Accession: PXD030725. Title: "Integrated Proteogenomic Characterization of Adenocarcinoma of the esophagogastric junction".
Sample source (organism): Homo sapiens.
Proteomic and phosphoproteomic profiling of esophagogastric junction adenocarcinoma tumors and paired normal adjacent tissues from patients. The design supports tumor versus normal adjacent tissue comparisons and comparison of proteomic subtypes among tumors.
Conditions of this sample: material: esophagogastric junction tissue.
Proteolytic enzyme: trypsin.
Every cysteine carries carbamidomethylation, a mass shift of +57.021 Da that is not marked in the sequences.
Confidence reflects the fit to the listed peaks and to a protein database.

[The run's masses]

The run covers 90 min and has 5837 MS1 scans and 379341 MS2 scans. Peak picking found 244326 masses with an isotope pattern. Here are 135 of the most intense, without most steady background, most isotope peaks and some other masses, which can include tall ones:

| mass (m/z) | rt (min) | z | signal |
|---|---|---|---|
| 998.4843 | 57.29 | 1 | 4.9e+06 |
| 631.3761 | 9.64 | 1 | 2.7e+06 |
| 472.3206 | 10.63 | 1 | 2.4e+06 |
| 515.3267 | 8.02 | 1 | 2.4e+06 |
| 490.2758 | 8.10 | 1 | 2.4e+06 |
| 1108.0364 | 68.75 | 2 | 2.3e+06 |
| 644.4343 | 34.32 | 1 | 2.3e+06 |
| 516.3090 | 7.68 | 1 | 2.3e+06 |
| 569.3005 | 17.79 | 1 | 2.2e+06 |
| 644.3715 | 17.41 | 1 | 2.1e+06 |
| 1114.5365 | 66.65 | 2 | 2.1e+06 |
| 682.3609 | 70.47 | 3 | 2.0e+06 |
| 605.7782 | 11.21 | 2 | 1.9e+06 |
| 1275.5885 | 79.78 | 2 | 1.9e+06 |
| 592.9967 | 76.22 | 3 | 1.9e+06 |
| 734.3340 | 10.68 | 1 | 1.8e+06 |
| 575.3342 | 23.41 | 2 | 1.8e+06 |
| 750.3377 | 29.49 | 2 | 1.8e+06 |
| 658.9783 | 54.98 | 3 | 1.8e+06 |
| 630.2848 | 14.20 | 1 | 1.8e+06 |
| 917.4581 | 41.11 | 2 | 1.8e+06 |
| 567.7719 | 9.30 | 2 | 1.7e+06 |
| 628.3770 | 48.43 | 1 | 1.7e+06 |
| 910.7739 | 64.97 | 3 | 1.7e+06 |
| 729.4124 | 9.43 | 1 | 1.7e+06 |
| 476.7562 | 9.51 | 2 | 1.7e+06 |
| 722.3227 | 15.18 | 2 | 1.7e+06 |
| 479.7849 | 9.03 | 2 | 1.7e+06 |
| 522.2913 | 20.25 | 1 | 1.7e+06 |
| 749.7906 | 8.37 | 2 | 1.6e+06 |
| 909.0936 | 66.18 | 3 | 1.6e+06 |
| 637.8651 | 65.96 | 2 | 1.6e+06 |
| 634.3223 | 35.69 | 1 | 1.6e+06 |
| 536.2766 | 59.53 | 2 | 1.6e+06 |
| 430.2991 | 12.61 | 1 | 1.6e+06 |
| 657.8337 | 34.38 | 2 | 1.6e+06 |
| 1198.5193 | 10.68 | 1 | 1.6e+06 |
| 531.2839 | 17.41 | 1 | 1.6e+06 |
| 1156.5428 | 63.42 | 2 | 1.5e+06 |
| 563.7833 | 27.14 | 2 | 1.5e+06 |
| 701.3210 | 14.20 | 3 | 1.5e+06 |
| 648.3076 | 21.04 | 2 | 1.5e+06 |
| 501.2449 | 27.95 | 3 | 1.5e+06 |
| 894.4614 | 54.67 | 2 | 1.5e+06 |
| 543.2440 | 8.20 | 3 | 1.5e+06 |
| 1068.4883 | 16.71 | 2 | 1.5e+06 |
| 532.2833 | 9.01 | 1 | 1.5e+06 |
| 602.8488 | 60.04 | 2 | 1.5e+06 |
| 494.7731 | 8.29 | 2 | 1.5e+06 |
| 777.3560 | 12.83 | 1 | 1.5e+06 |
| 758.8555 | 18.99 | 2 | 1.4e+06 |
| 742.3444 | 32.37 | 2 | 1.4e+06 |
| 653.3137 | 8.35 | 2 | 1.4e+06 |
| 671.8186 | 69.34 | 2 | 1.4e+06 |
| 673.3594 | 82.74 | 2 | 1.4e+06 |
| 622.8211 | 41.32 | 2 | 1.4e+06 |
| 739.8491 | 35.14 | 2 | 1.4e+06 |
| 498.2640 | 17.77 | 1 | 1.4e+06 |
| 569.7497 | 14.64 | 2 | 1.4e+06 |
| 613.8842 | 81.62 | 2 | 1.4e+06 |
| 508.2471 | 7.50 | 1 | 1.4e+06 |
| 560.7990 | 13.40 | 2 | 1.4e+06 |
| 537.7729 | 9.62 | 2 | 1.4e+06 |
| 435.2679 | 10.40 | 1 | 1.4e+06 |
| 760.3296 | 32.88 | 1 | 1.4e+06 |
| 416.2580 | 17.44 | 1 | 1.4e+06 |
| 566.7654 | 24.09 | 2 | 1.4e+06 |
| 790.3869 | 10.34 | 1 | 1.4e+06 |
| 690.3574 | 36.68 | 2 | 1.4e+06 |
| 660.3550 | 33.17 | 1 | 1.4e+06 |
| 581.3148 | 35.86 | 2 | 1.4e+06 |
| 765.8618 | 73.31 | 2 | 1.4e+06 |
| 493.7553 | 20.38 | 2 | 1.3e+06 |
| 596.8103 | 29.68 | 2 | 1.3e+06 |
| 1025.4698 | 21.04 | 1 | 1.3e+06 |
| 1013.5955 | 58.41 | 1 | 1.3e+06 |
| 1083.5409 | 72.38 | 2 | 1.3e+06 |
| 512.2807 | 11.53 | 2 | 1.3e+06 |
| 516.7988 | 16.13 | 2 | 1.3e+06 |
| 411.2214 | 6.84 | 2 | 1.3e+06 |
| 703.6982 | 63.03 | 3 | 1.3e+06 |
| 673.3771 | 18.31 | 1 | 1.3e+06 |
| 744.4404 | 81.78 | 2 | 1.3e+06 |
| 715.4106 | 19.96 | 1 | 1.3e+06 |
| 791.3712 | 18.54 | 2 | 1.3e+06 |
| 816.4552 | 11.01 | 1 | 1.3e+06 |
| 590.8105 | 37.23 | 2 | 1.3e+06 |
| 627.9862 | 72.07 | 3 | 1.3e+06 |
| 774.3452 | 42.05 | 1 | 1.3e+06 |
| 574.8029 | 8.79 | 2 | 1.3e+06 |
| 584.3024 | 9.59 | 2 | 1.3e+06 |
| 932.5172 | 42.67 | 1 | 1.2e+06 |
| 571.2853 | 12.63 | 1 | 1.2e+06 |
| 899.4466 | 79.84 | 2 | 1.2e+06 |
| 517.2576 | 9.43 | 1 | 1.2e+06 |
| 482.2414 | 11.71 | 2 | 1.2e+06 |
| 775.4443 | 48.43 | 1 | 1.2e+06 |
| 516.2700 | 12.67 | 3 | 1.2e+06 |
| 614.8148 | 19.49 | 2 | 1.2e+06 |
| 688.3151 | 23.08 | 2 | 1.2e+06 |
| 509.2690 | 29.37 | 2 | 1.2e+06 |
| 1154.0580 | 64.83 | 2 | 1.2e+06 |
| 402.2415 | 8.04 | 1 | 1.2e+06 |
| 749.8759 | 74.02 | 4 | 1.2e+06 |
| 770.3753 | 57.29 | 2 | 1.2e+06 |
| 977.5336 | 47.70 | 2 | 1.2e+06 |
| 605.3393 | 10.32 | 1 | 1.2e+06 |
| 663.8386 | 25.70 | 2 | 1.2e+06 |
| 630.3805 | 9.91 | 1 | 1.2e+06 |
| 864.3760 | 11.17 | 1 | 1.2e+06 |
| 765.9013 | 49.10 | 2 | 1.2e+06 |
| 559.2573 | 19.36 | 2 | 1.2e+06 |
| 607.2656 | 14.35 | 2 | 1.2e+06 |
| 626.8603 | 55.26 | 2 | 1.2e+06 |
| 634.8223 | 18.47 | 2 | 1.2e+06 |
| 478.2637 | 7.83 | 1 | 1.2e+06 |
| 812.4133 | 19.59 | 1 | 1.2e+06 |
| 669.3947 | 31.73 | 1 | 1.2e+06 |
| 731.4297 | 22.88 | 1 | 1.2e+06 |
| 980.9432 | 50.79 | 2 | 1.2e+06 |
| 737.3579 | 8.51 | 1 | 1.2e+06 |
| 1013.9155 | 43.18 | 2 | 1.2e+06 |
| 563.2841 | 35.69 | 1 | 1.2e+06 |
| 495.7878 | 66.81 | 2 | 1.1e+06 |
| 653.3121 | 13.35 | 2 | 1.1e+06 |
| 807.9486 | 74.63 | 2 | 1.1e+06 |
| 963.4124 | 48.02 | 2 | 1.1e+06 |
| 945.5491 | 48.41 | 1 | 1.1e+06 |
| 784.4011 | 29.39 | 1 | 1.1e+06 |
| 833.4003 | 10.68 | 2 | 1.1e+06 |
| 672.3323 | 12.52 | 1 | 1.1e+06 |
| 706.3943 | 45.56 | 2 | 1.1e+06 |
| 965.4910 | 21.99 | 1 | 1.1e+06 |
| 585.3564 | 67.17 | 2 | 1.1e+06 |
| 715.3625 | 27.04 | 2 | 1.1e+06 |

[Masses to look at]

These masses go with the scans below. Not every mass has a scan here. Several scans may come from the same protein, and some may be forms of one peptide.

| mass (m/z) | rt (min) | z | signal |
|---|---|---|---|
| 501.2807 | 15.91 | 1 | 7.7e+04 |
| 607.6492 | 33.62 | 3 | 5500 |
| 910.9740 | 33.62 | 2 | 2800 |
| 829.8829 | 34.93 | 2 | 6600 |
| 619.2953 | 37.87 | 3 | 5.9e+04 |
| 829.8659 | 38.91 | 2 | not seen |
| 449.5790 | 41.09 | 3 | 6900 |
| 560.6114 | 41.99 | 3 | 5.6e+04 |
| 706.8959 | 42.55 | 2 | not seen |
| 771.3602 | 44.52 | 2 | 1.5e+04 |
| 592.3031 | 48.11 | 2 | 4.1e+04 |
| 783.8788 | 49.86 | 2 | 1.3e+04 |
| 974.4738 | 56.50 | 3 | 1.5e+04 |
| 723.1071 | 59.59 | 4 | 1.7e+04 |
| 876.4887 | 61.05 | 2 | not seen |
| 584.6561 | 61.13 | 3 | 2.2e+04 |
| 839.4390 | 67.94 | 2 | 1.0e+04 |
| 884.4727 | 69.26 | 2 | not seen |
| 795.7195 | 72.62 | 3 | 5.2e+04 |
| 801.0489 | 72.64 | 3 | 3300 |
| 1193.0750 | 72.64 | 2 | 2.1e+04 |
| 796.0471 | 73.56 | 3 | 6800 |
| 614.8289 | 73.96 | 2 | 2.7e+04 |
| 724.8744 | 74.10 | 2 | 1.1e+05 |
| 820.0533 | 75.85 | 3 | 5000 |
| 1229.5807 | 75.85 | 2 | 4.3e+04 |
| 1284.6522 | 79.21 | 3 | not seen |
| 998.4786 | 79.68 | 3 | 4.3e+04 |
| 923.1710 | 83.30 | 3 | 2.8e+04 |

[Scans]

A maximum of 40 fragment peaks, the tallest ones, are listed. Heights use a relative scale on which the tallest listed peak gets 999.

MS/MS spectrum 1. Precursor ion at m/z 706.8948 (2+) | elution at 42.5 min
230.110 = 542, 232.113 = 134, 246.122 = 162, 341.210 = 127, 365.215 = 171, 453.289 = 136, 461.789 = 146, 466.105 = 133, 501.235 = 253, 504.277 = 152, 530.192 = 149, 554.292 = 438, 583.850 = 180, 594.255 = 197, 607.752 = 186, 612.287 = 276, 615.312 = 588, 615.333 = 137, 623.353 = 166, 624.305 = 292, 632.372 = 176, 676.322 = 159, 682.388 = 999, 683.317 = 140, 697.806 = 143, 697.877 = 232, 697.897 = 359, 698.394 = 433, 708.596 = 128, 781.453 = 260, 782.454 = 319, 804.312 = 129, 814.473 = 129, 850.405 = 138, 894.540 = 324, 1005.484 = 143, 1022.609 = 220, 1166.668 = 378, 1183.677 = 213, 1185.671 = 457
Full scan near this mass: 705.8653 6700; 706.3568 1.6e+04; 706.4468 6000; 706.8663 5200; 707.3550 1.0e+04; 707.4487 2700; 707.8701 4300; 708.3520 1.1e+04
First choice: QVYQIVKPLNPN (secure, 99%)
Peak annotations: [(230.110, "y2"), (554.292, "y5"), (682.388, "y6"), (781.453, "y7"), (894.540, "y8"), (1022.609, "y9"), (1185.671, "y10"), (1183.677, "b10"), (615.312, "b5-NH3"), (1166.668, "b10-NH3"), (697.897, "precursor-H2O++"), (698.394, "precursor-NH3++"), (504.277, "internal VYQI")]

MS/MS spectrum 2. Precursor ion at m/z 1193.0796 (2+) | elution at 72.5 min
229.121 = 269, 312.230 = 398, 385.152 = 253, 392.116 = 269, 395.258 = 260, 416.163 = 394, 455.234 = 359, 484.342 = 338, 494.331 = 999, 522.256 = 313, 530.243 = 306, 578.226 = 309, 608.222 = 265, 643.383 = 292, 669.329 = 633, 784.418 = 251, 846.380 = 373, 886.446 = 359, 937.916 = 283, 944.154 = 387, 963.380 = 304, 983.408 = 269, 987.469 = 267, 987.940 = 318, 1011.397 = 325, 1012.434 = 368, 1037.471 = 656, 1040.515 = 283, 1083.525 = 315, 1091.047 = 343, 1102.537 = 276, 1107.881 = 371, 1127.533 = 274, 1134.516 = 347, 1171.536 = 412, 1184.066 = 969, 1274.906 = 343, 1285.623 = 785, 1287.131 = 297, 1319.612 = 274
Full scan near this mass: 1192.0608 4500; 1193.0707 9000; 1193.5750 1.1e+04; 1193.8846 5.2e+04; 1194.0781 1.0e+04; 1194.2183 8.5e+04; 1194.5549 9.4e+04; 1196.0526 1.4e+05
First choice: VLVTVEEDDTIMEELVDNHGK (probable, 90%)
Peak annotations: [(455.234, "y4"), (669.329, "y6"), (1040.515, "y9"), (1171.536, "y10"), (1037.471, "y18++"), (312.230, "b3"), (395.258, "b4-H2O"), (494.331, "b5-H2O"), (1083.525, "b10-H2O"), (1184.066, "precursor-H2O++")]

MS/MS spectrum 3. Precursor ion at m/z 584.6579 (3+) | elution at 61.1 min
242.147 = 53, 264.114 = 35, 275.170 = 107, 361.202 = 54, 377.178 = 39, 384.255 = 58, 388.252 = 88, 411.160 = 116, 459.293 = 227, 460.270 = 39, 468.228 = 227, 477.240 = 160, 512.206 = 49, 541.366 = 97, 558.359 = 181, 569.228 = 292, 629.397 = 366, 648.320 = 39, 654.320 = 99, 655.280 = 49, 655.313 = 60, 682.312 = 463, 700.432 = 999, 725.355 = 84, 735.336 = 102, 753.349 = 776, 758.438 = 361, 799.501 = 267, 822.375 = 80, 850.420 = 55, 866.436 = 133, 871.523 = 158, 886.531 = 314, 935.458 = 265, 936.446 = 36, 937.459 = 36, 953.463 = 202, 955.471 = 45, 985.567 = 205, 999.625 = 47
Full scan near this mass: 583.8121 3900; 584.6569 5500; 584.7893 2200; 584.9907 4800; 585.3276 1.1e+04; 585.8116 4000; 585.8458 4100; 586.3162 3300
First choice: SGHETGIAISVAAVALGAK (secure, 99%)
Peak annotations: [(275.170, "y3"), (388.252, "y4"), (459.293, "y5"), (558.359, "y6"), (629.397, "y7"), (700.432, "y8"), (799.501, "y9"), (886.531, "y10"), (411.160, "b4"), (512.206, "b5"), (569.228, "b6"), (682.312, "b7"), (753.349, "b8"), (377.178, "b8++"), (866.436, "b9"), (953.463, "b10"), (477.240, "b10++"), (735.336, "b8-H2O"), (935.458, "b10-H2O"), (468.228, "b10-H2O++"), (654.320, "a7"), (725.355, "a8"), (242.147, "internal GIA")]

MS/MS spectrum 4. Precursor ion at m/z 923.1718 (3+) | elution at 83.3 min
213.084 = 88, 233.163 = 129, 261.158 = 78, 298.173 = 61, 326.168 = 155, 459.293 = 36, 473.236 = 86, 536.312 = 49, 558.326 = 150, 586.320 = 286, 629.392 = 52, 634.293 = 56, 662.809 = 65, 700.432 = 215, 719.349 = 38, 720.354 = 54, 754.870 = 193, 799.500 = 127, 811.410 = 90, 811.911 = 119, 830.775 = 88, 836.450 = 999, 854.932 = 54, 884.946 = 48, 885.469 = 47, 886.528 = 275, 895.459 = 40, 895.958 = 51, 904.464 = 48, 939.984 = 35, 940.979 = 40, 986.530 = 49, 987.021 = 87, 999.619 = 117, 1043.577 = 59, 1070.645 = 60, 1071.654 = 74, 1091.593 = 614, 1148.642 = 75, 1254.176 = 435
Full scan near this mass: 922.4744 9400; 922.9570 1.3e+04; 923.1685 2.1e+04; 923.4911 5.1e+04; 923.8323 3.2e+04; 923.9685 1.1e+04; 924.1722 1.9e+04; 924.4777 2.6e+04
Compared with scan 3, this peptide measures about 1015.54 Da heavier. Recurring here: scan 3's y5, y7, y8, y9 and y10. Moved by the same mass, divided by the ion's charge: that scan's b8++ to 884.946 (b17++ here).
First choice: LFPDIPIGYSGHETGIAISVAAVALGAK (probable, 90%)
Peak annotations: [(459.293, "y5"), (629.392, "y7"), (700.432, "y8"), (799.500, "y9"), (886.528, "y10"), (999.619, "y11"), (1070.645, "y12"), (986.530, "y21++"), (1091.593, "y23++"), (1254.176, "y26++"), (836.450, "y26+++"), (885.469, "y27+++"), (261.158, "b2"), (473.236, "b4"), (586.320, "b5"), (884.946, "b17++"), (233.163, "a2"), (558.326, "a5"), (213.084, "internal PD"), (326.168, "internal PDI"), (1071.654, "y12 isotope")]

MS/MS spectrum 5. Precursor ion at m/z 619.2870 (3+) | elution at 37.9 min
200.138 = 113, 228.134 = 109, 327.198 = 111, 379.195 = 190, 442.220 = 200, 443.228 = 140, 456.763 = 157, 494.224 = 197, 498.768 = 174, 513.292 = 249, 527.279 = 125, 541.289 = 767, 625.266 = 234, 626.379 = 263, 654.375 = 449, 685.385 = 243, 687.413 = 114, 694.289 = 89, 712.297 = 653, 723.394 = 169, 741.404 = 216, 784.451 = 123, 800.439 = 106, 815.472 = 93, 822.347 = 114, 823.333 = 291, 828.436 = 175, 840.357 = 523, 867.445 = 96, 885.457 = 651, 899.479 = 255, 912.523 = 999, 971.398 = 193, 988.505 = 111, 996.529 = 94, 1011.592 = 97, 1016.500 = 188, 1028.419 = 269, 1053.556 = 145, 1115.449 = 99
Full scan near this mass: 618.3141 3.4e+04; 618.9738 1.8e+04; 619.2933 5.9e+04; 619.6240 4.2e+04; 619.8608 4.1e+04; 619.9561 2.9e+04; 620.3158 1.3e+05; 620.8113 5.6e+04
First choice: GRPMVISSGMQSMDTMK (secure, 99%)
Peak annotations: [(379.195, "y3"), (494.224, "y4"), (625.266, "y5"), (712.297, "y6"), (840.357, "y7"), (971.398, "y8"), (1028.419, "y9"), (1115.449, "y10"), (442.220, "b4"), (541.289, "b5"), (654.375, "b6"), (741.404, "b7"), (828.436, "b8"), (885.457, "b9"), (443.228, "b9++"), (1016.500, "b10"), (694.289, "y6-H2O"), (822.347, "y7-H2O"), (823.333, "y7-NH3"), (723.394, "b7-H2O"), (867.445, "b9-H2O"), (513.292, "a5"), (626.379, "a6"), (800.439, "a8"), (988.505, "a10")]
Looks chimeric with: NLVPQQATVIR (2+), giving b2 228.134, y6 687.413, y7 815.472, y8 912.523, y9 1011.592

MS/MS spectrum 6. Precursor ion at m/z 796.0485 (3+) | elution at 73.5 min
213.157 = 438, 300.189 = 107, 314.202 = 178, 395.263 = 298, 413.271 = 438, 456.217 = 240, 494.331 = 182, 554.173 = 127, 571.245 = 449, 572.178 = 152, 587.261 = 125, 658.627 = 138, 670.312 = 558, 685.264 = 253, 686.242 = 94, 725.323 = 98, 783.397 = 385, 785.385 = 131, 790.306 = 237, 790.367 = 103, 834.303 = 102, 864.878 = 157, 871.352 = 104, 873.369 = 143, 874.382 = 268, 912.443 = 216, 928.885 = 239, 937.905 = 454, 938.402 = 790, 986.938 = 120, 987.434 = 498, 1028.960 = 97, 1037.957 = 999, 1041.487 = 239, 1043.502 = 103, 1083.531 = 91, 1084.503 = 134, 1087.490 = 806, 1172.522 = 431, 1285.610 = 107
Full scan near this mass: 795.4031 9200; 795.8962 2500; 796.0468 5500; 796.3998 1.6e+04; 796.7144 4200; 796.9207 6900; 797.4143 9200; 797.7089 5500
Relative to scan 2, this peptide measures about 0.98 Da heavier. Moved by the same mass, divided by the ion's charge: that scan's y4 to 456.217, y6 to 670.312, y9 to 1041.487, y10 to 1172.522, y18++ to 1037.957.
First choice: VLVTVEEDDTIMEELVDN[Deamidated]HGK (probable, 90%)
Peak annotations: [(456.217, "y4"), (571.245, "y5"), (670.312, "y6"), (783.397, "y7"), (912.443, "y8"), (1041.487, "y9"), (1172.522, "y10"), (1285.610, "y11"), (873.369, "y15++"), (937.905, "y16++"), (987.434, "y17++"), (1037.957, "y18++"), (1087.490, "y19++"), (213.157, "b2"), (413.271, "b4"), (864.878, "y15-NH3++"), (928.885, "y16-H2O++"), (1028.960, "y18-H2O++"), (395.263, "b4-H2O"), (494.331, "b5-H2O"), (1083.531, "b10-H2O"), (790.367, "precursor-NH3+++"), (300.189, "internal VTV"), (938.402, "y16++ isotope")]

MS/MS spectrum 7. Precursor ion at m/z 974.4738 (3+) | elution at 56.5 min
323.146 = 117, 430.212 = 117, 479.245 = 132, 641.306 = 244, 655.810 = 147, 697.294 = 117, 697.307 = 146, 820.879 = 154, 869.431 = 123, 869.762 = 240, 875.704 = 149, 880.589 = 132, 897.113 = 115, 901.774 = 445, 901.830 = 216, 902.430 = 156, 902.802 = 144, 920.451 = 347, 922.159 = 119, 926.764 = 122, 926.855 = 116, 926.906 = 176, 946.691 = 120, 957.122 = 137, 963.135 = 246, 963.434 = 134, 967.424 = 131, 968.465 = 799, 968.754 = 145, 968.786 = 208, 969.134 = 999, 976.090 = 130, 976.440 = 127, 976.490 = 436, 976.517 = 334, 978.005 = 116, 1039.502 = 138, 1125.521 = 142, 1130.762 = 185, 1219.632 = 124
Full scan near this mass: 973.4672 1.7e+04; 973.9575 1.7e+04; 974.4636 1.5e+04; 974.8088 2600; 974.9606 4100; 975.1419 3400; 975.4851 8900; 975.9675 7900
First choice: W[Dioxidation]VGGQHPCFIIAEIGQNHQGDLDVAK (outside chance, 35%) / another sequence or form (favoured, 65%)
Peak annotations: [(641.306, "y12++"), (697.307, "b6"), (655.810, "b11-NH3++"), (968.465, "precursor-H2O+++"), (968.786, "precursor-NH3+++")]

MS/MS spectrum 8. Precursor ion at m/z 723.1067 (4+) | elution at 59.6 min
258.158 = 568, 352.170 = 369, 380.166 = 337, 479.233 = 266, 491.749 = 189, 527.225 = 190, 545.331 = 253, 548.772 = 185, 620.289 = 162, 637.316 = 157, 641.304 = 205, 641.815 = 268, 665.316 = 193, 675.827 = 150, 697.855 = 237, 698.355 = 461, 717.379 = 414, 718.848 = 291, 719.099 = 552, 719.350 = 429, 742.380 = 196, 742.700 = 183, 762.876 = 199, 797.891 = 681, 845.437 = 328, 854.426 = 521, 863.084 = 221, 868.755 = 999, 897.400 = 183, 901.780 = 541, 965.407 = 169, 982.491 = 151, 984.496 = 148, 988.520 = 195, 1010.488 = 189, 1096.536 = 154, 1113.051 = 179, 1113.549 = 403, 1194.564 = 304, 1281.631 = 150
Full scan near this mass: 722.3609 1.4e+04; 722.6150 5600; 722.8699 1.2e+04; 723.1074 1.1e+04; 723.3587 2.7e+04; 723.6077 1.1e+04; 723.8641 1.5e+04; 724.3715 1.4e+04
First choice: WVGGQHPCFIIAEIGQNHQGDLDVAK (secure, 99%)
Peak annotations: [(545.331, "y5"), (717.379, "y7"), (845.437, "y8"), (982.491, "y9"), (491.749, "y9++"), (1096.536, "y10"), (548.772, "y10++"), (1281.631, "y12"), (641.304, "y12++"), (697.855, "y13++"), (797.891, "y15++"), (854.426, "y16++"), (984.496, "y18++"), (1113.051, "y20++"), (742.380, "y20+++"), (868.755, "y24+++"), (901.780, "y25+++"), (665.316, "b6"), (258.158, "a2"), (637.316, "a6"), (718.848, "precursor-NH3++++"), (380.166, "internal QNH"), (719.099, "precursor-NH3++++ isotope"), (719.350, "precursor-NH3++++ 2nd isotope"), (1113.549, "y20++ isotope")]

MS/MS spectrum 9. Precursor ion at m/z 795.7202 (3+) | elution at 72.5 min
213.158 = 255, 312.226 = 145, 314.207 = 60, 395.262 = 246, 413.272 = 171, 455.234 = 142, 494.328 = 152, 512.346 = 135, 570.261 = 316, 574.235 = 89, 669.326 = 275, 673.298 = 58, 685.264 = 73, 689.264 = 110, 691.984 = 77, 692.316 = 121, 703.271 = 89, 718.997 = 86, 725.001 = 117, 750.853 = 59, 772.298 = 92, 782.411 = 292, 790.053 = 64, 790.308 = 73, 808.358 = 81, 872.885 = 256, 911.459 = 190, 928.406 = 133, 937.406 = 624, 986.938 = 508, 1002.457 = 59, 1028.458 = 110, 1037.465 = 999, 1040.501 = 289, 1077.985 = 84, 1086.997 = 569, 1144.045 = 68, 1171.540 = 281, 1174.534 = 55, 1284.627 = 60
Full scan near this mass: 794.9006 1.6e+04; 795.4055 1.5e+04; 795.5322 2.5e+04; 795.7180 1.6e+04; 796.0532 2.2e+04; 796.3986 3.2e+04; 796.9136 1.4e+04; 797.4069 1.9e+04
Same neutral mass as scan 2, at another charge and at about the same time. Recurring here: scan 2's b3, y4, y6, y9, y10 and y18++.
First choice: VLVTVEEDDTIMEELVDNHGK (secure, 99%)
Peak annotations: [(455.234, "y4"), (570.261, "y5"), (669.326, "y6"), (782.411, "y7"), (911.459, "y8"), (1040.501, "y9"), (1171.540, "y10"), (1284.627, "y11"), (750.853, "y13++"), (808.358, "y14++"), (872.885, "y15++"), (937.406, "y16++"), (986.938, "y17++"), (1037.465, "y18++"), (1086.997, "y19++"), (725.001, "y19+++"), (213.158, "b2"), (312.226, "b3"), (413.272, "b4"), (512.346, "b5"), (928.406, "y16-H2O++"), (1028.458, "y18-H2O++"), (1077.985, "y19-H2O++"), (395.262, "b4-H2O"), (494.328, "b5-H2O"), (790.053, "precursor-NH3+++"), (314.207, "internal LVT")]

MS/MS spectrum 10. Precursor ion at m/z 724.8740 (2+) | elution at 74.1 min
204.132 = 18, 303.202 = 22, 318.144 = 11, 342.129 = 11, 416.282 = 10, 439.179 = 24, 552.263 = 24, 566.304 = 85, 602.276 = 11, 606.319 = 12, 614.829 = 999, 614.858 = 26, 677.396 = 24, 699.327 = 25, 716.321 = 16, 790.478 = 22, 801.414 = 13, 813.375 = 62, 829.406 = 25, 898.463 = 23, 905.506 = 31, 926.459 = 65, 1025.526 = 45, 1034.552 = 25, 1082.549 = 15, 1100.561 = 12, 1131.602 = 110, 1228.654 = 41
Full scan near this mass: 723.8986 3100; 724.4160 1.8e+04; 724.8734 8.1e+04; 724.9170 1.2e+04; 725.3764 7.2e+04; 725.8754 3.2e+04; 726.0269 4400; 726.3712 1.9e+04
First choice: GYPPEDIFNLVGK (secure, 99%)
Peak annotations: [(204.132, "y2"), (303.202, "y3"), (416.282, "y4"), (677.396, "y6"), (790.478, "y7"), (905.506, "y8"), (1034.552, "y9"), (1131.602, "y10"), (566.304, "y10++"), (1228.654, "y11"), (614.829, "y11++"), (318.144, "b3"), (606.319, "y11-NH3++"), (342.129, "internal PED"), (439.179, "internal PPED"), (552.263, "internal PPEDI"), (602.276, "internal PEDIF"), (716.321, "internal PEDIFN")]

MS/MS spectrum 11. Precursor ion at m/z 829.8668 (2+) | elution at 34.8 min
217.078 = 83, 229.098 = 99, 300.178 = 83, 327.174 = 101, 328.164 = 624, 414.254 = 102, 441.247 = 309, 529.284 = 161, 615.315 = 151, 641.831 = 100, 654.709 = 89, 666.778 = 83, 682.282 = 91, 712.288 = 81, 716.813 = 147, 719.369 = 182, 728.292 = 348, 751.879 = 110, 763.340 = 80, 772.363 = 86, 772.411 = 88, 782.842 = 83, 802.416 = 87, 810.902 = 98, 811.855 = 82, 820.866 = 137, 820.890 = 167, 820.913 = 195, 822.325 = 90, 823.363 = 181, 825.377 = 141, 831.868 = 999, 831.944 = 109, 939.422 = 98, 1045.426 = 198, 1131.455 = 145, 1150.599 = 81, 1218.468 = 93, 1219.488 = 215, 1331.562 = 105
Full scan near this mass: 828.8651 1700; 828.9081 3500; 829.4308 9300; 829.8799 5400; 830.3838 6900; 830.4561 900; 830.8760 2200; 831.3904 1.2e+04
First choice: PMVISSGMQSMDTM[Oxidation]K (uncertain, 45%) / PMVISSGMQSM[Oxidation]DTMK (outside chance, 30%) / PMVISSGM[Oxidation]QSMDTMK (outside chance, 10%) / another sequence or form (outside chance, 15%)
The site of the modification is ambiguous.
Peak annotations under the best match: [(728.292, "y6"), (1131.455, "y10"), (1218.468, "y11"), (1331.562, "y12"), (229.098, "b2"), (328.164, "b3"), (441.247, "b4"), (615.315, "b6"), (300.178, "a3"), (820.866, "precursor-H2O++")]

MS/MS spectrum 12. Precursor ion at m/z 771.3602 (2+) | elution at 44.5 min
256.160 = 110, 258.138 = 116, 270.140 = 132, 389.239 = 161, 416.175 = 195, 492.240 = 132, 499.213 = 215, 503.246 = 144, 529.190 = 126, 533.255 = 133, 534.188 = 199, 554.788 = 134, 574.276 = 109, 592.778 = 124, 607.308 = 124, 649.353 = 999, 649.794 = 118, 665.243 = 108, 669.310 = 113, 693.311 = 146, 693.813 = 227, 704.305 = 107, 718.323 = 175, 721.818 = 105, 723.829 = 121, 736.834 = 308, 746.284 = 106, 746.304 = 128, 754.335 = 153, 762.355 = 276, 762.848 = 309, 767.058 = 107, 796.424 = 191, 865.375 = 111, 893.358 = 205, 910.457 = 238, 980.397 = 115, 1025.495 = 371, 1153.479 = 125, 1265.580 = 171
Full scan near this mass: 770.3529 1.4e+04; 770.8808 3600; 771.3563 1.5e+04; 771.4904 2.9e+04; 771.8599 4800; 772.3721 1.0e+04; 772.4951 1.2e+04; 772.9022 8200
First choice: VGSGDTN[Deamidated]NFPYLEK (probable, 90%) / VGSGDTNN[Deamidated]FPYLEK (outside chance, 10%)
The site of the modification is ambiguous.
Peak annotations under the best match: [(389.239, "y3"), (649.353, "y5"), (796.424, "y6"), (910.457, "y7"), (1025.495, "y8"), (649.794, "y11++"), (693.311, "y12++"), (721.818, "y13++"), (416.175, "b5"), (746.304, "b8"), (893.358, "b9"), (1153.479, "b11"), (499.213, "b6-H2O"), (762.355, "precursor-H2O++"), (762.848, "precursor-NH3++"), (503.246, "internal PYLE"), (693.813, "y12++ isotope")]

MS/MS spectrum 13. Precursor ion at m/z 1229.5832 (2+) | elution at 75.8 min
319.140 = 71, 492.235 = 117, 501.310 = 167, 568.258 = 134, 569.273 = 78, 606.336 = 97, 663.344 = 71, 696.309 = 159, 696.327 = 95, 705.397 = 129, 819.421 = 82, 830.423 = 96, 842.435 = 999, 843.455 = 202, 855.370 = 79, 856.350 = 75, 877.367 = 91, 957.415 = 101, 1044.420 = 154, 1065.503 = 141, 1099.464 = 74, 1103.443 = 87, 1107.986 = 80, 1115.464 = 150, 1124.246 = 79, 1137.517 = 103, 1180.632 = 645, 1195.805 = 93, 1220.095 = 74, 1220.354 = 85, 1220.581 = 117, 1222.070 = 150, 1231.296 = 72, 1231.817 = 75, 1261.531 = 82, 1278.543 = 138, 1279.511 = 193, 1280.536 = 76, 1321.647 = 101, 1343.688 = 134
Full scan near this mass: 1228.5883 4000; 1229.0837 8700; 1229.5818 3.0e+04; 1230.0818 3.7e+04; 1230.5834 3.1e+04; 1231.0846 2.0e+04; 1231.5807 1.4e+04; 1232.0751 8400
First choice: FCFLQCTSAYPLQPEDVNLR (probable, 90%)
Peak annotations: [(501.310, "y4"), (842.435, "y7"), (1180.632, "y10"), (1343.688, "y11"), (568.258, "b4"), (696.309, "b5"), (856.350, "b6"), (1044.420, "b8"), (1115.464, "b9"), (1278.543, "b10"), (663.344, "y11-H2O++"), (1220.581, "precursor-H2O++")]

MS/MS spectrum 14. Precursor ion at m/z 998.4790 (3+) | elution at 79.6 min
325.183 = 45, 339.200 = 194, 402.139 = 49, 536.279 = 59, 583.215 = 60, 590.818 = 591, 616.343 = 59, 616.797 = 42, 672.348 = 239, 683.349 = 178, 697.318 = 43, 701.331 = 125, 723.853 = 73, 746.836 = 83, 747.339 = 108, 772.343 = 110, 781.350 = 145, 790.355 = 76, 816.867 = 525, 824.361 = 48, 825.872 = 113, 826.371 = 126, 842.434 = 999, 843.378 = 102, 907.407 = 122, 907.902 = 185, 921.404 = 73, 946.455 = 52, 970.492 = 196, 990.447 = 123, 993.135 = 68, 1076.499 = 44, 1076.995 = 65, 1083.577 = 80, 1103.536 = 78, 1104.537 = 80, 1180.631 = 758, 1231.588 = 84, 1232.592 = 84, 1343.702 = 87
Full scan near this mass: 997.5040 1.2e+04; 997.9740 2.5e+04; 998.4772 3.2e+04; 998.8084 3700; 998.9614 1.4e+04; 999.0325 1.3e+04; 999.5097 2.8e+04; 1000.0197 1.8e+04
Against scan 13, the neutral mass is about 535.26 Da heavier. The peaks in common include that scan's y7, y10 and y11. Shifted by that mass: that scan's b4 to 1103.536 (b9 here), b5 to 1231.588 (b10 here).
First choice: PLNPNFCFLQCTSAYPLQPEDVNLR (secure, 99%)
Peak annotations: [(616.343, "y5"), (842.434, "y7"), (970.492, "y8"), (1083.577, "y9"), (1180.631, "y10"), (590.818, "y10++"), (1343.702, "y11"), (672.348, "y11++"), (325.183, "b3"), (536.279, "b5"), (683.349, "b6"), (843.378, "b7"), (990.447, "b8"), (1103.536, "b9"), (1231.588, "b10"), (339.200, "internal PLQ"), (1104.537, "b9 isotope"), (1232.592, "b10 isotope")]

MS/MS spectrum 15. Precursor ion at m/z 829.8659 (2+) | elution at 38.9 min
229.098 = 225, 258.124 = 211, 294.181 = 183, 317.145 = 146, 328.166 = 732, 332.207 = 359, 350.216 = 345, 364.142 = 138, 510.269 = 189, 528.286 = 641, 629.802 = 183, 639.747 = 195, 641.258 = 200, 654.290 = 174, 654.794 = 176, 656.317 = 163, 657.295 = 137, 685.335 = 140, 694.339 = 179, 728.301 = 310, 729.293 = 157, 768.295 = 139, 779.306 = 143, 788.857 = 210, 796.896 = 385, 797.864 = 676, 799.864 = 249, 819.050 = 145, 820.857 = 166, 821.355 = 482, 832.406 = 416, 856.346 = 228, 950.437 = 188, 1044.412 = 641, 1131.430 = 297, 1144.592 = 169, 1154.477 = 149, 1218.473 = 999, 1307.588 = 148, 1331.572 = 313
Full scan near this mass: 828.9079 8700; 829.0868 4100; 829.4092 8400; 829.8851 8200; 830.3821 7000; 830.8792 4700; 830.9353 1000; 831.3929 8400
First choice: PMVISSGMQSMDTM[Oxidation]K (uncertain, 55%) / PMVISSGMQSM[Oxidation]DTMK (uncertain, 45%)
The site of the modification is ambiguous.
Peak annotations under the best match: [(641.258, "y5"), (728.301, "y6"), (856.346, "y7"), (1044.412, "y9"), (1131.430, "y10"), (1218.473, "y11"), (1331.572, "y12"), (229.098, "b2"), (328.166, "b3"), (528.286, "b5"), (1154.477, "y11-CH4SO"), (510.269, "b5-H2O"), (797.864, "precursor-CH4SO++"), (820.857, "precursor-H2O++"), (821.355, "precursor-NH3++")]

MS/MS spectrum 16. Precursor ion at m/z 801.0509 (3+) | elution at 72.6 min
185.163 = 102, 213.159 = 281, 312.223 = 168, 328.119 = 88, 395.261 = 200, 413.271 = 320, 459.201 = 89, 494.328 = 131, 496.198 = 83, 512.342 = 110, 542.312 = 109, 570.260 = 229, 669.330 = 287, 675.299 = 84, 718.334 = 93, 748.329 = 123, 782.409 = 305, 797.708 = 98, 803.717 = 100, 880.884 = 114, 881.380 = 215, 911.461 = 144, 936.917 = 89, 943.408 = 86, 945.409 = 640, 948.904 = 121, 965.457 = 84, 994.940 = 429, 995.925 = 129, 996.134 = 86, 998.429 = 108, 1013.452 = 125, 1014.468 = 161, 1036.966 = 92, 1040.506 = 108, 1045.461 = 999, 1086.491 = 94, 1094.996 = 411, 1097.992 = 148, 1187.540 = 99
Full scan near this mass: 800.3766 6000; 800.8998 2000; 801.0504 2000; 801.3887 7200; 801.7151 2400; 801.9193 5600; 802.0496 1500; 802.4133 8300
Compared with scan 2, the neutral mass is about 15.99 Da heavier. The peaks in common include that scan's b3, y6 and y9. Shifted by that mass, divided by the ion's charge: that scan's y10 to 1187.540, y18++ to 1045.461.
First choice: VLVTVEEDDTIM[Oxidation]EELVDNHGK (secure, 99%)
Peak annotations: [(570.260, "y5"), (669.330, "y6"), (782.409, "y7"), (911.461, "y8"), (1040.506, "y9"), (1187.540, "y10"), (880.884, "y15++"), (945.409, "y16++"), (994.940, "y17++"), (1045.461, "y18++"), (1094.996, "y19++"), (213.159, "b2"), (312.223, "b3"), (413.271, "b4"), (512.342, "b5"), (1086.491, "y19-NH3++"), (395.261, "b4-H2O"), (494.328, "b5-H2O"), (185.163, "a2"), (881.380, "y15++ isotope")]

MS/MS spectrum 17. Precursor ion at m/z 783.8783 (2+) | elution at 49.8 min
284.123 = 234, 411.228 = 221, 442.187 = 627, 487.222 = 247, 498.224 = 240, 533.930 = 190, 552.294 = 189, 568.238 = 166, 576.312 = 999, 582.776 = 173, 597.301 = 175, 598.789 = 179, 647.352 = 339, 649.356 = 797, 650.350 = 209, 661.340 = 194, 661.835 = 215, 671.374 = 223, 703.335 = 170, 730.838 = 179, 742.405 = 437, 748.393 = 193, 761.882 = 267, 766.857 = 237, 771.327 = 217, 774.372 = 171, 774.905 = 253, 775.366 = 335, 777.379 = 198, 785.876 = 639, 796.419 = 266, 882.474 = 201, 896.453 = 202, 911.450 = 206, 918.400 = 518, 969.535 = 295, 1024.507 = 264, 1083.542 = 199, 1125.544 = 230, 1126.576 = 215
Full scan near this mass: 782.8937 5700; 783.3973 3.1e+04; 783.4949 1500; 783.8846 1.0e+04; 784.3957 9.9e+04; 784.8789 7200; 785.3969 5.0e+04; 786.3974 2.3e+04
First choice: [Delta:H(2)C(2)]-VGSGDTNNFPYLEK (uncertain, 40%) / another sequence or form (uncertain, 60%)
Peak annotations: [(552.294, "y4"), (649.356, "y5"), (796.419, "y6"), (1024.507, "y8"), (1125.544, "y9"), (442.187, "b5"), (771.327, "b8"), (918.400, "b9"), (775.366, "precursor-NH3++")]

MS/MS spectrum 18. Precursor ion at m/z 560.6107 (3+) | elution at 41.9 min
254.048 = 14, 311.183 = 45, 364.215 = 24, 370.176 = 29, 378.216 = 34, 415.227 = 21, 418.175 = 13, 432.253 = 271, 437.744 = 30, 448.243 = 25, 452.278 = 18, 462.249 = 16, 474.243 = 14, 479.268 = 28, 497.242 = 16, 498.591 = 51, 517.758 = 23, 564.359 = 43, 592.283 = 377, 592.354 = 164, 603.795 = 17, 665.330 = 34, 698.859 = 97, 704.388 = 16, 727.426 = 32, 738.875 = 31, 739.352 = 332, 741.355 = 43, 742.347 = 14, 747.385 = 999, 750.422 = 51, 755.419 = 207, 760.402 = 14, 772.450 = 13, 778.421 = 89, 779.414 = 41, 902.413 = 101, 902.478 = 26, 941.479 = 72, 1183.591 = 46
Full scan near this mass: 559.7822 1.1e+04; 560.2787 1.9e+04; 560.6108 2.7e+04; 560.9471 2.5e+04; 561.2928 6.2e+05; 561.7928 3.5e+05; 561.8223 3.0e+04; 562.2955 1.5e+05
First choice: GEPGRPALYFCGSIR (secure, 99%)
Peak annotations: [(432.253, "y4"), (592.283, "y5"), (739.352, "y6"), (370.176, "y6++"), (902.413, "y7"), (1183.591, "y10"), (698.859, "y12++"), (747.385, "y13++"), (498.591, "y13+++"), (497.242, "b5"), (665.330, "b7"), (778.421, "b8"), (941.479, "b9"), (415.227, "y4-NH3"), (738.875, "y13-NH3++"), (760.402, "b8-H2O"), (750.422, "a8"), (311.183, "internal PGR"), (418.175, "internal CGSI"), (479.268, "internal PGRPA"), (592.354, "internal PGRPAL")]

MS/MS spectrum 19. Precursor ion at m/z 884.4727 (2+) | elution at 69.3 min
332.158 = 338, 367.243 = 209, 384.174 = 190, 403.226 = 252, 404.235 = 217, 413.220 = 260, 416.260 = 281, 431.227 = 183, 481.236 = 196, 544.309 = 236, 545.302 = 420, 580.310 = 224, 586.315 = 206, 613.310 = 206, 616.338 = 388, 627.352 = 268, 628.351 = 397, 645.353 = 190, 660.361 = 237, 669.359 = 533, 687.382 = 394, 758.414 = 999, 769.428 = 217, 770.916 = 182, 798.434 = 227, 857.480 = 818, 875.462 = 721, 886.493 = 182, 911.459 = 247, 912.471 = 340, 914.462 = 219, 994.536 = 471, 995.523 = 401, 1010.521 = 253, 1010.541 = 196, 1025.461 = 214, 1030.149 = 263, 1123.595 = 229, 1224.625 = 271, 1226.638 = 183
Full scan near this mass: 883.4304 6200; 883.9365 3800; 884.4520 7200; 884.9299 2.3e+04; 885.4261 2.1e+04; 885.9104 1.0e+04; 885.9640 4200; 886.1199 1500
First choice: [Delta:H(2)C(2)]-FGTVLTEHVAAAELGAR (probable, 85%) / another sequence or form (outside chance, 15%)
Peak annotations: [(416.260, "y4"), (545.302, "y5"), (616.338, "y6"), (687.382, "y7"), (758.414, "y8"), (857.480, "y9"), (994.536, "y10"), (1224.625, "y12"), (669.359, "y13++"), (332.158, "b3"), (431.227, "b4"), (544.309, "b5"), (645.353, "b6"), (911.459, "b8"), (1010.521, "b9"), (660.361, "y13-H2O++"), (413.220, "b4-H2O"), (627.352, "b6-H2O"), (875.462, "precursor-H2O++"), (481.236, "internal LTEH")]

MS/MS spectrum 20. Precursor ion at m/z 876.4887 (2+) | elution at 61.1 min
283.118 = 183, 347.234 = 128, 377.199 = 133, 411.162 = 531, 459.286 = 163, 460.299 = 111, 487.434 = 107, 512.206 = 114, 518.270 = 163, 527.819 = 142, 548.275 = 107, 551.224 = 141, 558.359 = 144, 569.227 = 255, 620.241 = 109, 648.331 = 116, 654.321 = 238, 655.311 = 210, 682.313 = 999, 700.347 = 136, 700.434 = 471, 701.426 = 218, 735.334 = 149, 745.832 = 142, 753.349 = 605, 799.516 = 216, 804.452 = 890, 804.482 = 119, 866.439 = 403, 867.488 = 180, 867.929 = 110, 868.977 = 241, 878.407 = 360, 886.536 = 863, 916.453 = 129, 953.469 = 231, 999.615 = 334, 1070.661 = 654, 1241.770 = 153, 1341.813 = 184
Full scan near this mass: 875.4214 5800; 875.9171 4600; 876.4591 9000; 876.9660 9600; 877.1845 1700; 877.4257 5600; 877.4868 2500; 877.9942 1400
The same neutral mass as scan 3, in a different charge state and at about the same time. Shared peaks include that scan's b8, b9, b10, y5, y6, y8, y9 and y10.
First choice: SGHETGIAISVAAVALGAK (secure, 99%)
Peak annotations: [(459.286, "y5"), (558.359, "y6"), (700.434, "y8"), (799.516, "y9"), (886.536, "y10"), (999.615, "y11"), (1070.661, "y12"), (1341.813, "y15"), (804.452, "y17++"), (411.162, "b4"), (512.206, "b5"), (569.227, "b6"), (682.313, "b7"), (753.349, "b8"), (866.439, "b9"), (953.469, "b10"), (551.224, "b6-H2O"), (735.334, "b8-H2O"), (654.321, "a7"), (867.488, "precursor-H2O++")]

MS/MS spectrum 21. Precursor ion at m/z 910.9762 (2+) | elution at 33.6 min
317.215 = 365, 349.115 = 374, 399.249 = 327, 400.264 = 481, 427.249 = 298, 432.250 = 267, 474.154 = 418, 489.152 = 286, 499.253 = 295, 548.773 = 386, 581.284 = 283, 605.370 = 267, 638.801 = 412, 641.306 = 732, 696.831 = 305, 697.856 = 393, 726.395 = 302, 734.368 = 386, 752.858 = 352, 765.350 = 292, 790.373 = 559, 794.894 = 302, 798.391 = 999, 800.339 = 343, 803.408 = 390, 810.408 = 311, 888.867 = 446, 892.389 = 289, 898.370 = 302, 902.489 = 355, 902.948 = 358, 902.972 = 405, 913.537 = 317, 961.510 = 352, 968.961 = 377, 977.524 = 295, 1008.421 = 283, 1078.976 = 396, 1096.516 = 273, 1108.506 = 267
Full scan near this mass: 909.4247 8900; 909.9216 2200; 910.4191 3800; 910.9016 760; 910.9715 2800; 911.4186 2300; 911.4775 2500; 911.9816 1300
First choice: IIAEIGQNHQGDLDVAK (outside chance, 35%) / another sequence or form (favoured, 65%)
Peak annotations: [(317.215, "y3"), (432.250, "y4"), (548.773, "y10++"), (641.306, "y12++"), (697.856, "y13++"), (427.249, "b4")]

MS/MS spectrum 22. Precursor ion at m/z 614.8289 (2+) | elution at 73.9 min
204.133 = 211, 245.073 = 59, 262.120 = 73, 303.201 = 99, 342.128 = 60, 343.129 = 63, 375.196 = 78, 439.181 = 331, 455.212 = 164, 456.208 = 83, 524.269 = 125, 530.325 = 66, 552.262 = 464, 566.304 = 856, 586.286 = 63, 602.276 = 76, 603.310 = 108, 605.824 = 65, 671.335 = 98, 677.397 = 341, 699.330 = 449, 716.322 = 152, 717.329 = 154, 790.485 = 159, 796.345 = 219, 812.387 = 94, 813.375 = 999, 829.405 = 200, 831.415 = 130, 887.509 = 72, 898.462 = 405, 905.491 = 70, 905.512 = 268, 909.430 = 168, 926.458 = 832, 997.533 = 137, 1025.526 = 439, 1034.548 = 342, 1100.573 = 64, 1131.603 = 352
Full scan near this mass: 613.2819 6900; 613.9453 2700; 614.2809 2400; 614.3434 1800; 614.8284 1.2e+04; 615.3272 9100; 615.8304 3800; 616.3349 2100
Relative to scan 10, this peptide measures about 220.09 Da lighter. The peaks in common include scan 10's y2, y3, y6, y7, y8, y9, y10 and y10++.
First choice: PPEDIFNLVGK (secure, 99%)
Peak annotations: [(204.133, "y2"), (303.201, "y3"), (530.325, "y5"), (677.397, "y6"), (790.485, "y7"), (905.512, "y8"), (1034.548, "y9"), (1131.603, "y10"), (566.304, "y10++"), (439.181, "b4"), (552.262, "b5"), (699.330, "b6"), (813.375, "b7"), (926.458, "b8"), (1025.526, "b9"), (796.345, "b7-NH3"), (909.430, "b8-NH3"), (524.269, "a5"), (671.335, "a6"), (898.462, "a8"), (997.533, "a9"), (605.824, "precursor-H2O++"), (342.128, "internal PED"), (455.212, "internal PEDI"), (602.276, "internal PEDIF"), (716.322, "internal PEDIFN")]

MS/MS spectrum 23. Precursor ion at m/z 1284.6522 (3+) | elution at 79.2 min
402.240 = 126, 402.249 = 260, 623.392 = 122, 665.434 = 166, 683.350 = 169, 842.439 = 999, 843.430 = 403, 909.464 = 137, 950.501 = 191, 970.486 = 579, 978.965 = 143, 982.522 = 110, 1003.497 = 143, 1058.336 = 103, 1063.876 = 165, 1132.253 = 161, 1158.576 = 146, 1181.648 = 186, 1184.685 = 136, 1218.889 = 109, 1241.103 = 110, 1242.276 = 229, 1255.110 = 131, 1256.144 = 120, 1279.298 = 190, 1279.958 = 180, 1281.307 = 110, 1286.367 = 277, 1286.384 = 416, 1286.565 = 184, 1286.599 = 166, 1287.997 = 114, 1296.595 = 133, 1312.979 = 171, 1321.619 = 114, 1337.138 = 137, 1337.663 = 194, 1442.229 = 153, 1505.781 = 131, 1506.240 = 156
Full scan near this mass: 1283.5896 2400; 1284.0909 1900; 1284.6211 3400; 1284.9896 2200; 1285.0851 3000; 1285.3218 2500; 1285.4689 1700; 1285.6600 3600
First choice: QVYQIVKPLNPNFCFLQCTSAYPLQPEDVNLR (uncertain, 60%) / another sequence or form (uncertain, 40%)
Peak annotations: [(402.249, "y3"), (842.439, "y7"), (970.486, "y8"), (1286.599, "y21++"), (1255.110, "b21++"), (1505.781, "b25++"), (683.350, "internal PLNPNF")]

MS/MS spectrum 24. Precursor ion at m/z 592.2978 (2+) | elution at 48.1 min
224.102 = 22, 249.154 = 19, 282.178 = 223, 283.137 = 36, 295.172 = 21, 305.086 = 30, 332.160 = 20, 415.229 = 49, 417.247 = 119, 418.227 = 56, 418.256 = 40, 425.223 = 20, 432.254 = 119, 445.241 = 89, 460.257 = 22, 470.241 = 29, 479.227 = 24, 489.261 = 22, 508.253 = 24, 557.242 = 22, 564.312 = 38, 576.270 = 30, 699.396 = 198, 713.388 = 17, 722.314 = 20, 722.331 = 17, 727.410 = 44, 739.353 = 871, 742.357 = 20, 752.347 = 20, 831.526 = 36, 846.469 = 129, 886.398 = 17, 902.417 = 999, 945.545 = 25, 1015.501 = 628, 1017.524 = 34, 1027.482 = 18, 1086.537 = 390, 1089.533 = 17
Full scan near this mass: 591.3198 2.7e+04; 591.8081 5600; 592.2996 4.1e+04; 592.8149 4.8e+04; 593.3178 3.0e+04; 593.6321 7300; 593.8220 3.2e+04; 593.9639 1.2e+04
Against scan 18, the neutral mass is about 496.23 Da lighter. The peaks in common include that scan's y4, y6 and y7. Moved by the same mass: that scan's b9 to 445.241 (b4 here).
First choice: PALYFCGSIR (secure, 99%)
Peak annotations: [(432.254, "y4"), (739.353, "y6"), (902.417, "y7"), (1015.501, "y8"), (508.253, "y8++"), (1086.537, "y9"), (282.178, "b3"), (445.241, "b4"), (752.347, "b6"), (415.229, "y4-NH3"), (722.331, "y6-NH3"), (417.247, "a4")]

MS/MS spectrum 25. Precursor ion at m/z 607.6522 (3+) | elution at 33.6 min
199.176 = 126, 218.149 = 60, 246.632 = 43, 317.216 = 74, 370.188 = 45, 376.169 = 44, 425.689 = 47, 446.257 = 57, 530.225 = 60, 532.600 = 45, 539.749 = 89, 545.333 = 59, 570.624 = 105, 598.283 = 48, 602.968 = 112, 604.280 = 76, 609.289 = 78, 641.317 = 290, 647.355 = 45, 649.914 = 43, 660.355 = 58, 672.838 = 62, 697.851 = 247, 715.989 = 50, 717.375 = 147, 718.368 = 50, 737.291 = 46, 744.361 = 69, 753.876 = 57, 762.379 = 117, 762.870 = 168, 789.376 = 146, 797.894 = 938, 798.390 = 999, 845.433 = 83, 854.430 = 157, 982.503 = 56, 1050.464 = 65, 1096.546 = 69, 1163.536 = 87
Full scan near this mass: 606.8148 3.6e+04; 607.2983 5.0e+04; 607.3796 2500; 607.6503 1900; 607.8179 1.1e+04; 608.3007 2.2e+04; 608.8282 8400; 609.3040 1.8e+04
Relative to scan 8, this peptide measures about 1068.46 Da lighter. The peaks in common include scan 8's y7, y8, y9, y10, y12++, y13++, y15++ and y16++.
First choice: IIAEIGQNHQGDLDVAK (secure, 99%)
Peak annotations: [(218.149, "y2"), (317.216, "y3"), (545.333, "y5"), (660.355, "y6"), (717.375, "y7"), (845.433, "y8"), (982.503, "y9"), (1096.546, "y10"), (641.317, "y12++"), (697.851, "y13++"), (762.379, "y14++"), (797.894, "y15++"), (854.430, "y16++"), (604.280, "y11-NH3++"), (753.876, "y14-NH3++"), (789.376, "y15-NH3++"), (744.361, "b14-NH3++"), (798.390, "y15++ isotope")]

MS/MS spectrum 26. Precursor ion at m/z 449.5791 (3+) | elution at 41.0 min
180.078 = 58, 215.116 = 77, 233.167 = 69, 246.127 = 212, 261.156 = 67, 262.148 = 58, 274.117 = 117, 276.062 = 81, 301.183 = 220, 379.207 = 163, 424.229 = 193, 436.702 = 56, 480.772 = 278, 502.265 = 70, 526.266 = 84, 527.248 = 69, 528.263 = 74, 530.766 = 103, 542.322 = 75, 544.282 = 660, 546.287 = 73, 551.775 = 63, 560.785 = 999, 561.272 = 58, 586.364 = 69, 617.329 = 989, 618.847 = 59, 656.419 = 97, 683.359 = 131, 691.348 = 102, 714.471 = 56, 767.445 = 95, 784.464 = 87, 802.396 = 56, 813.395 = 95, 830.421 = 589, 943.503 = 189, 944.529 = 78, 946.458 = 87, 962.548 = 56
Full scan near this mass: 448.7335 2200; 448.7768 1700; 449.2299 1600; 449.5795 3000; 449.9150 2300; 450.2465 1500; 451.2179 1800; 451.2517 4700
First choice: ILCLFRPQSGR (probable, 95%)
Peak annotations: [(544.282, "y5"), (424.229, "y7++"), (480.772, "y8++"), (560.785, "y9++"), (617.329, "y10++"), (215.116, "y2-NH3"), (526.266, "y5-H2O"), (683.359, "y6-NH3"), (830.421, "y7-NH3"), (943.503, "y8-NH3"), (551.775, "y9-H2O++")]

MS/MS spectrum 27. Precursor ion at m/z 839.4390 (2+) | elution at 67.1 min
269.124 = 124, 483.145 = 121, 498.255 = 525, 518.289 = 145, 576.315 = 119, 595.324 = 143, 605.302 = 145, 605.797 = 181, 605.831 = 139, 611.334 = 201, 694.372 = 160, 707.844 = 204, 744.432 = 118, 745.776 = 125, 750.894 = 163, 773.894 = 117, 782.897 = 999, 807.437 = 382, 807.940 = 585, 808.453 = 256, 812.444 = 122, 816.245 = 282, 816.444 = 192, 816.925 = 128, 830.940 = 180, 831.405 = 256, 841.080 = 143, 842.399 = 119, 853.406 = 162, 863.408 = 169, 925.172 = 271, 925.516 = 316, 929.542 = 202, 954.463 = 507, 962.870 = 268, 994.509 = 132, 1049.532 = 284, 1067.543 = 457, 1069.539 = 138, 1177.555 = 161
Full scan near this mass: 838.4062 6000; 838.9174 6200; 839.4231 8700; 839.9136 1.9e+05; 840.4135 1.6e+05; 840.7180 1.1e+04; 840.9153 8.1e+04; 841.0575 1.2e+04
First choice: IPEGTILTMDM[Oxidation]LTVK (uncertain, 50%) / IPEGTILTM[Oxidation]DMLTVK (uncertain, 40%)
The site of the modification is ambiguous.
Peak annotations under the best match: [(853.406, "y7"), (954.463, "y8"), (1067.543, "y9"), (782.897, "y14++"), (498.255, "b5"), (611.334, "b6"), (1049.532, "y9-H2O"), (750.894, "y14-CH4SO++"), (773.894, "y14-H2O++"), (807.437, "precursor-CH4SO++"), (830.940, "precursor-NH3++"), (807.940, "precursor-CH4SO++ isotope")]

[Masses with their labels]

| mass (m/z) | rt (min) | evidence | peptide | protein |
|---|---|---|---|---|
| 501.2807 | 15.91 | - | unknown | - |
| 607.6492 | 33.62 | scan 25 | IIAEIGQNHQGDLDVAK | NANS |
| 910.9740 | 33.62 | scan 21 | IIAEIGQNHQGDLDVAK (only a guess) | NANS, if the peptide is right |
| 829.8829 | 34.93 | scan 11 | PMVISSGMQSMDTM[Oxidation]K (site uncertain) | NANS |
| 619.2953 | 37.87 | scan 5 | GRPMVISSGMQSMDTMK | NANS |
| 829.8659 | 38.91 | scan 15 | PMVISSGMQSMDTM[Oxidation]K (site uncertain) | NANS |
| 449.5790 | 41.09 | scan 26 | ILCLFRPQSGR | DNPH1 |
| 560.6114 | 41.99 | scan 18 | GEPGRPALYFCGSIR | DNPH1 |
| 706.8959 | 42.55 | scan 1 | QVYQIVKPLNPN | NANS |
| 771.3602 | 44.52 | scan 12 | VGSGDTN[Deamidated]NFPYLEK (site uncertain) | NANS |
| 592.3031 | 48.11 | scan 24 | PALYFCGSIR | DNPH1 |
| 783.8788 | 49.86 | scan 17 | [Delta:H(2)C(2)]-VGSGDTNNFPYLEK (only a guess) | NANS, if the peptide is right |
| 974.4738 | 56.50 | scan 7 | W[Dioxidation]VGGQHPCFIIAEIGQNHQGDLDVAK (only a guess) | NANS, if the peptide is right |
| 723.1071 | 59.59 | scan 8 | WVGGQHPCFIIAEIGQNHQGDLDVAK | NANS |
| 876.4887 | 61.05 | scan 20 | SGHETGIAISVAAVALGAK | NANS |
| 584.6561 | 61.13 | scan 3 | SGHETGIAISVAAVALGAK | NANS |
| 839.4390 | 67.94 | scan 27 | IPEGTILTMDM[Oxidation]LTVK (site uncertain) | NANS |
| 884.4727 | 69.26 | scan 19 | [Delta:H(2)C(2)]-FGTVLTEHVAAAELGAR | DNPH1 |
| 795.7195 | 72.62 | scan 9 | VLVTVEEDDTIMEELVDNHGK | NANS |
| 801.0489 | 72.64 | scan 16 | VLVTVEEDDTIM[Oxidation]EELVDNHGK | NANS |
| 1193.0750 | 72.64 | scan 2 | VLVTVEEDDTIMEELVDNHGK | NANS |
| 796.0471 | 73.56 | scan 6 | VLVTVEEDDTIMEELVDN[Deamidated]HGK | NANS |
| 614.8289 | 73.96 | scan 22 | PPEDIFNLVGK | NANS |
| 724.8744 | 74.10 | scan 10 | GYPPEDIFNLVGK | NANS |
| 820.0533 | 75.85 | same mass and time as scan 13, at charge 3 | FCFLQCTSAYPLQPEDVNLR | NANS |
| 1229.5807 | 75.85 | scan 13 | FCFLQCTSAYPLQPEDVNLR | NANS |
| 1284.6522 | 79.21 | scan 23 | QVYQIVKPLNPNFCFLQCTSAYPLQPEDVNLR (uncertain) | NANS, if the peptide is right |
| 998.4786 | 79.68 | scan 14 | PLNPNFCFLQCTSAYPLQPEDVNLR | NANS |
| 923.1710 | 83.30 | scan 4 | LFPDIPIGYSGHETGIAISVAAVALGAK | NANS |

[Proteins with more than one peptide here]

- Scans 1, 2, 3, 4, 5, 6, 8, 9, 10, 11, 12, 13, 14, 15, 16, 20, 22, 25 and 27: 14 peptides of N-acetylneuraminate-9-phosphate synthase (NANS, Q9NR45). These scans cover residues 12-37, 132-145, 150-198, 206-233, 301-315, 321-333 and 335-355 of its 359 residues. Scans 7, 17, 21 and 23 may belong here too.
- Scans 18, 19, 24 and 26: 4 peptides of 5-hydroxymethyl-dUMP N-hydrolase (DNPH1, O43598). These scans cover residues 16-30, 49-65 and 115-125 of its 174 residues.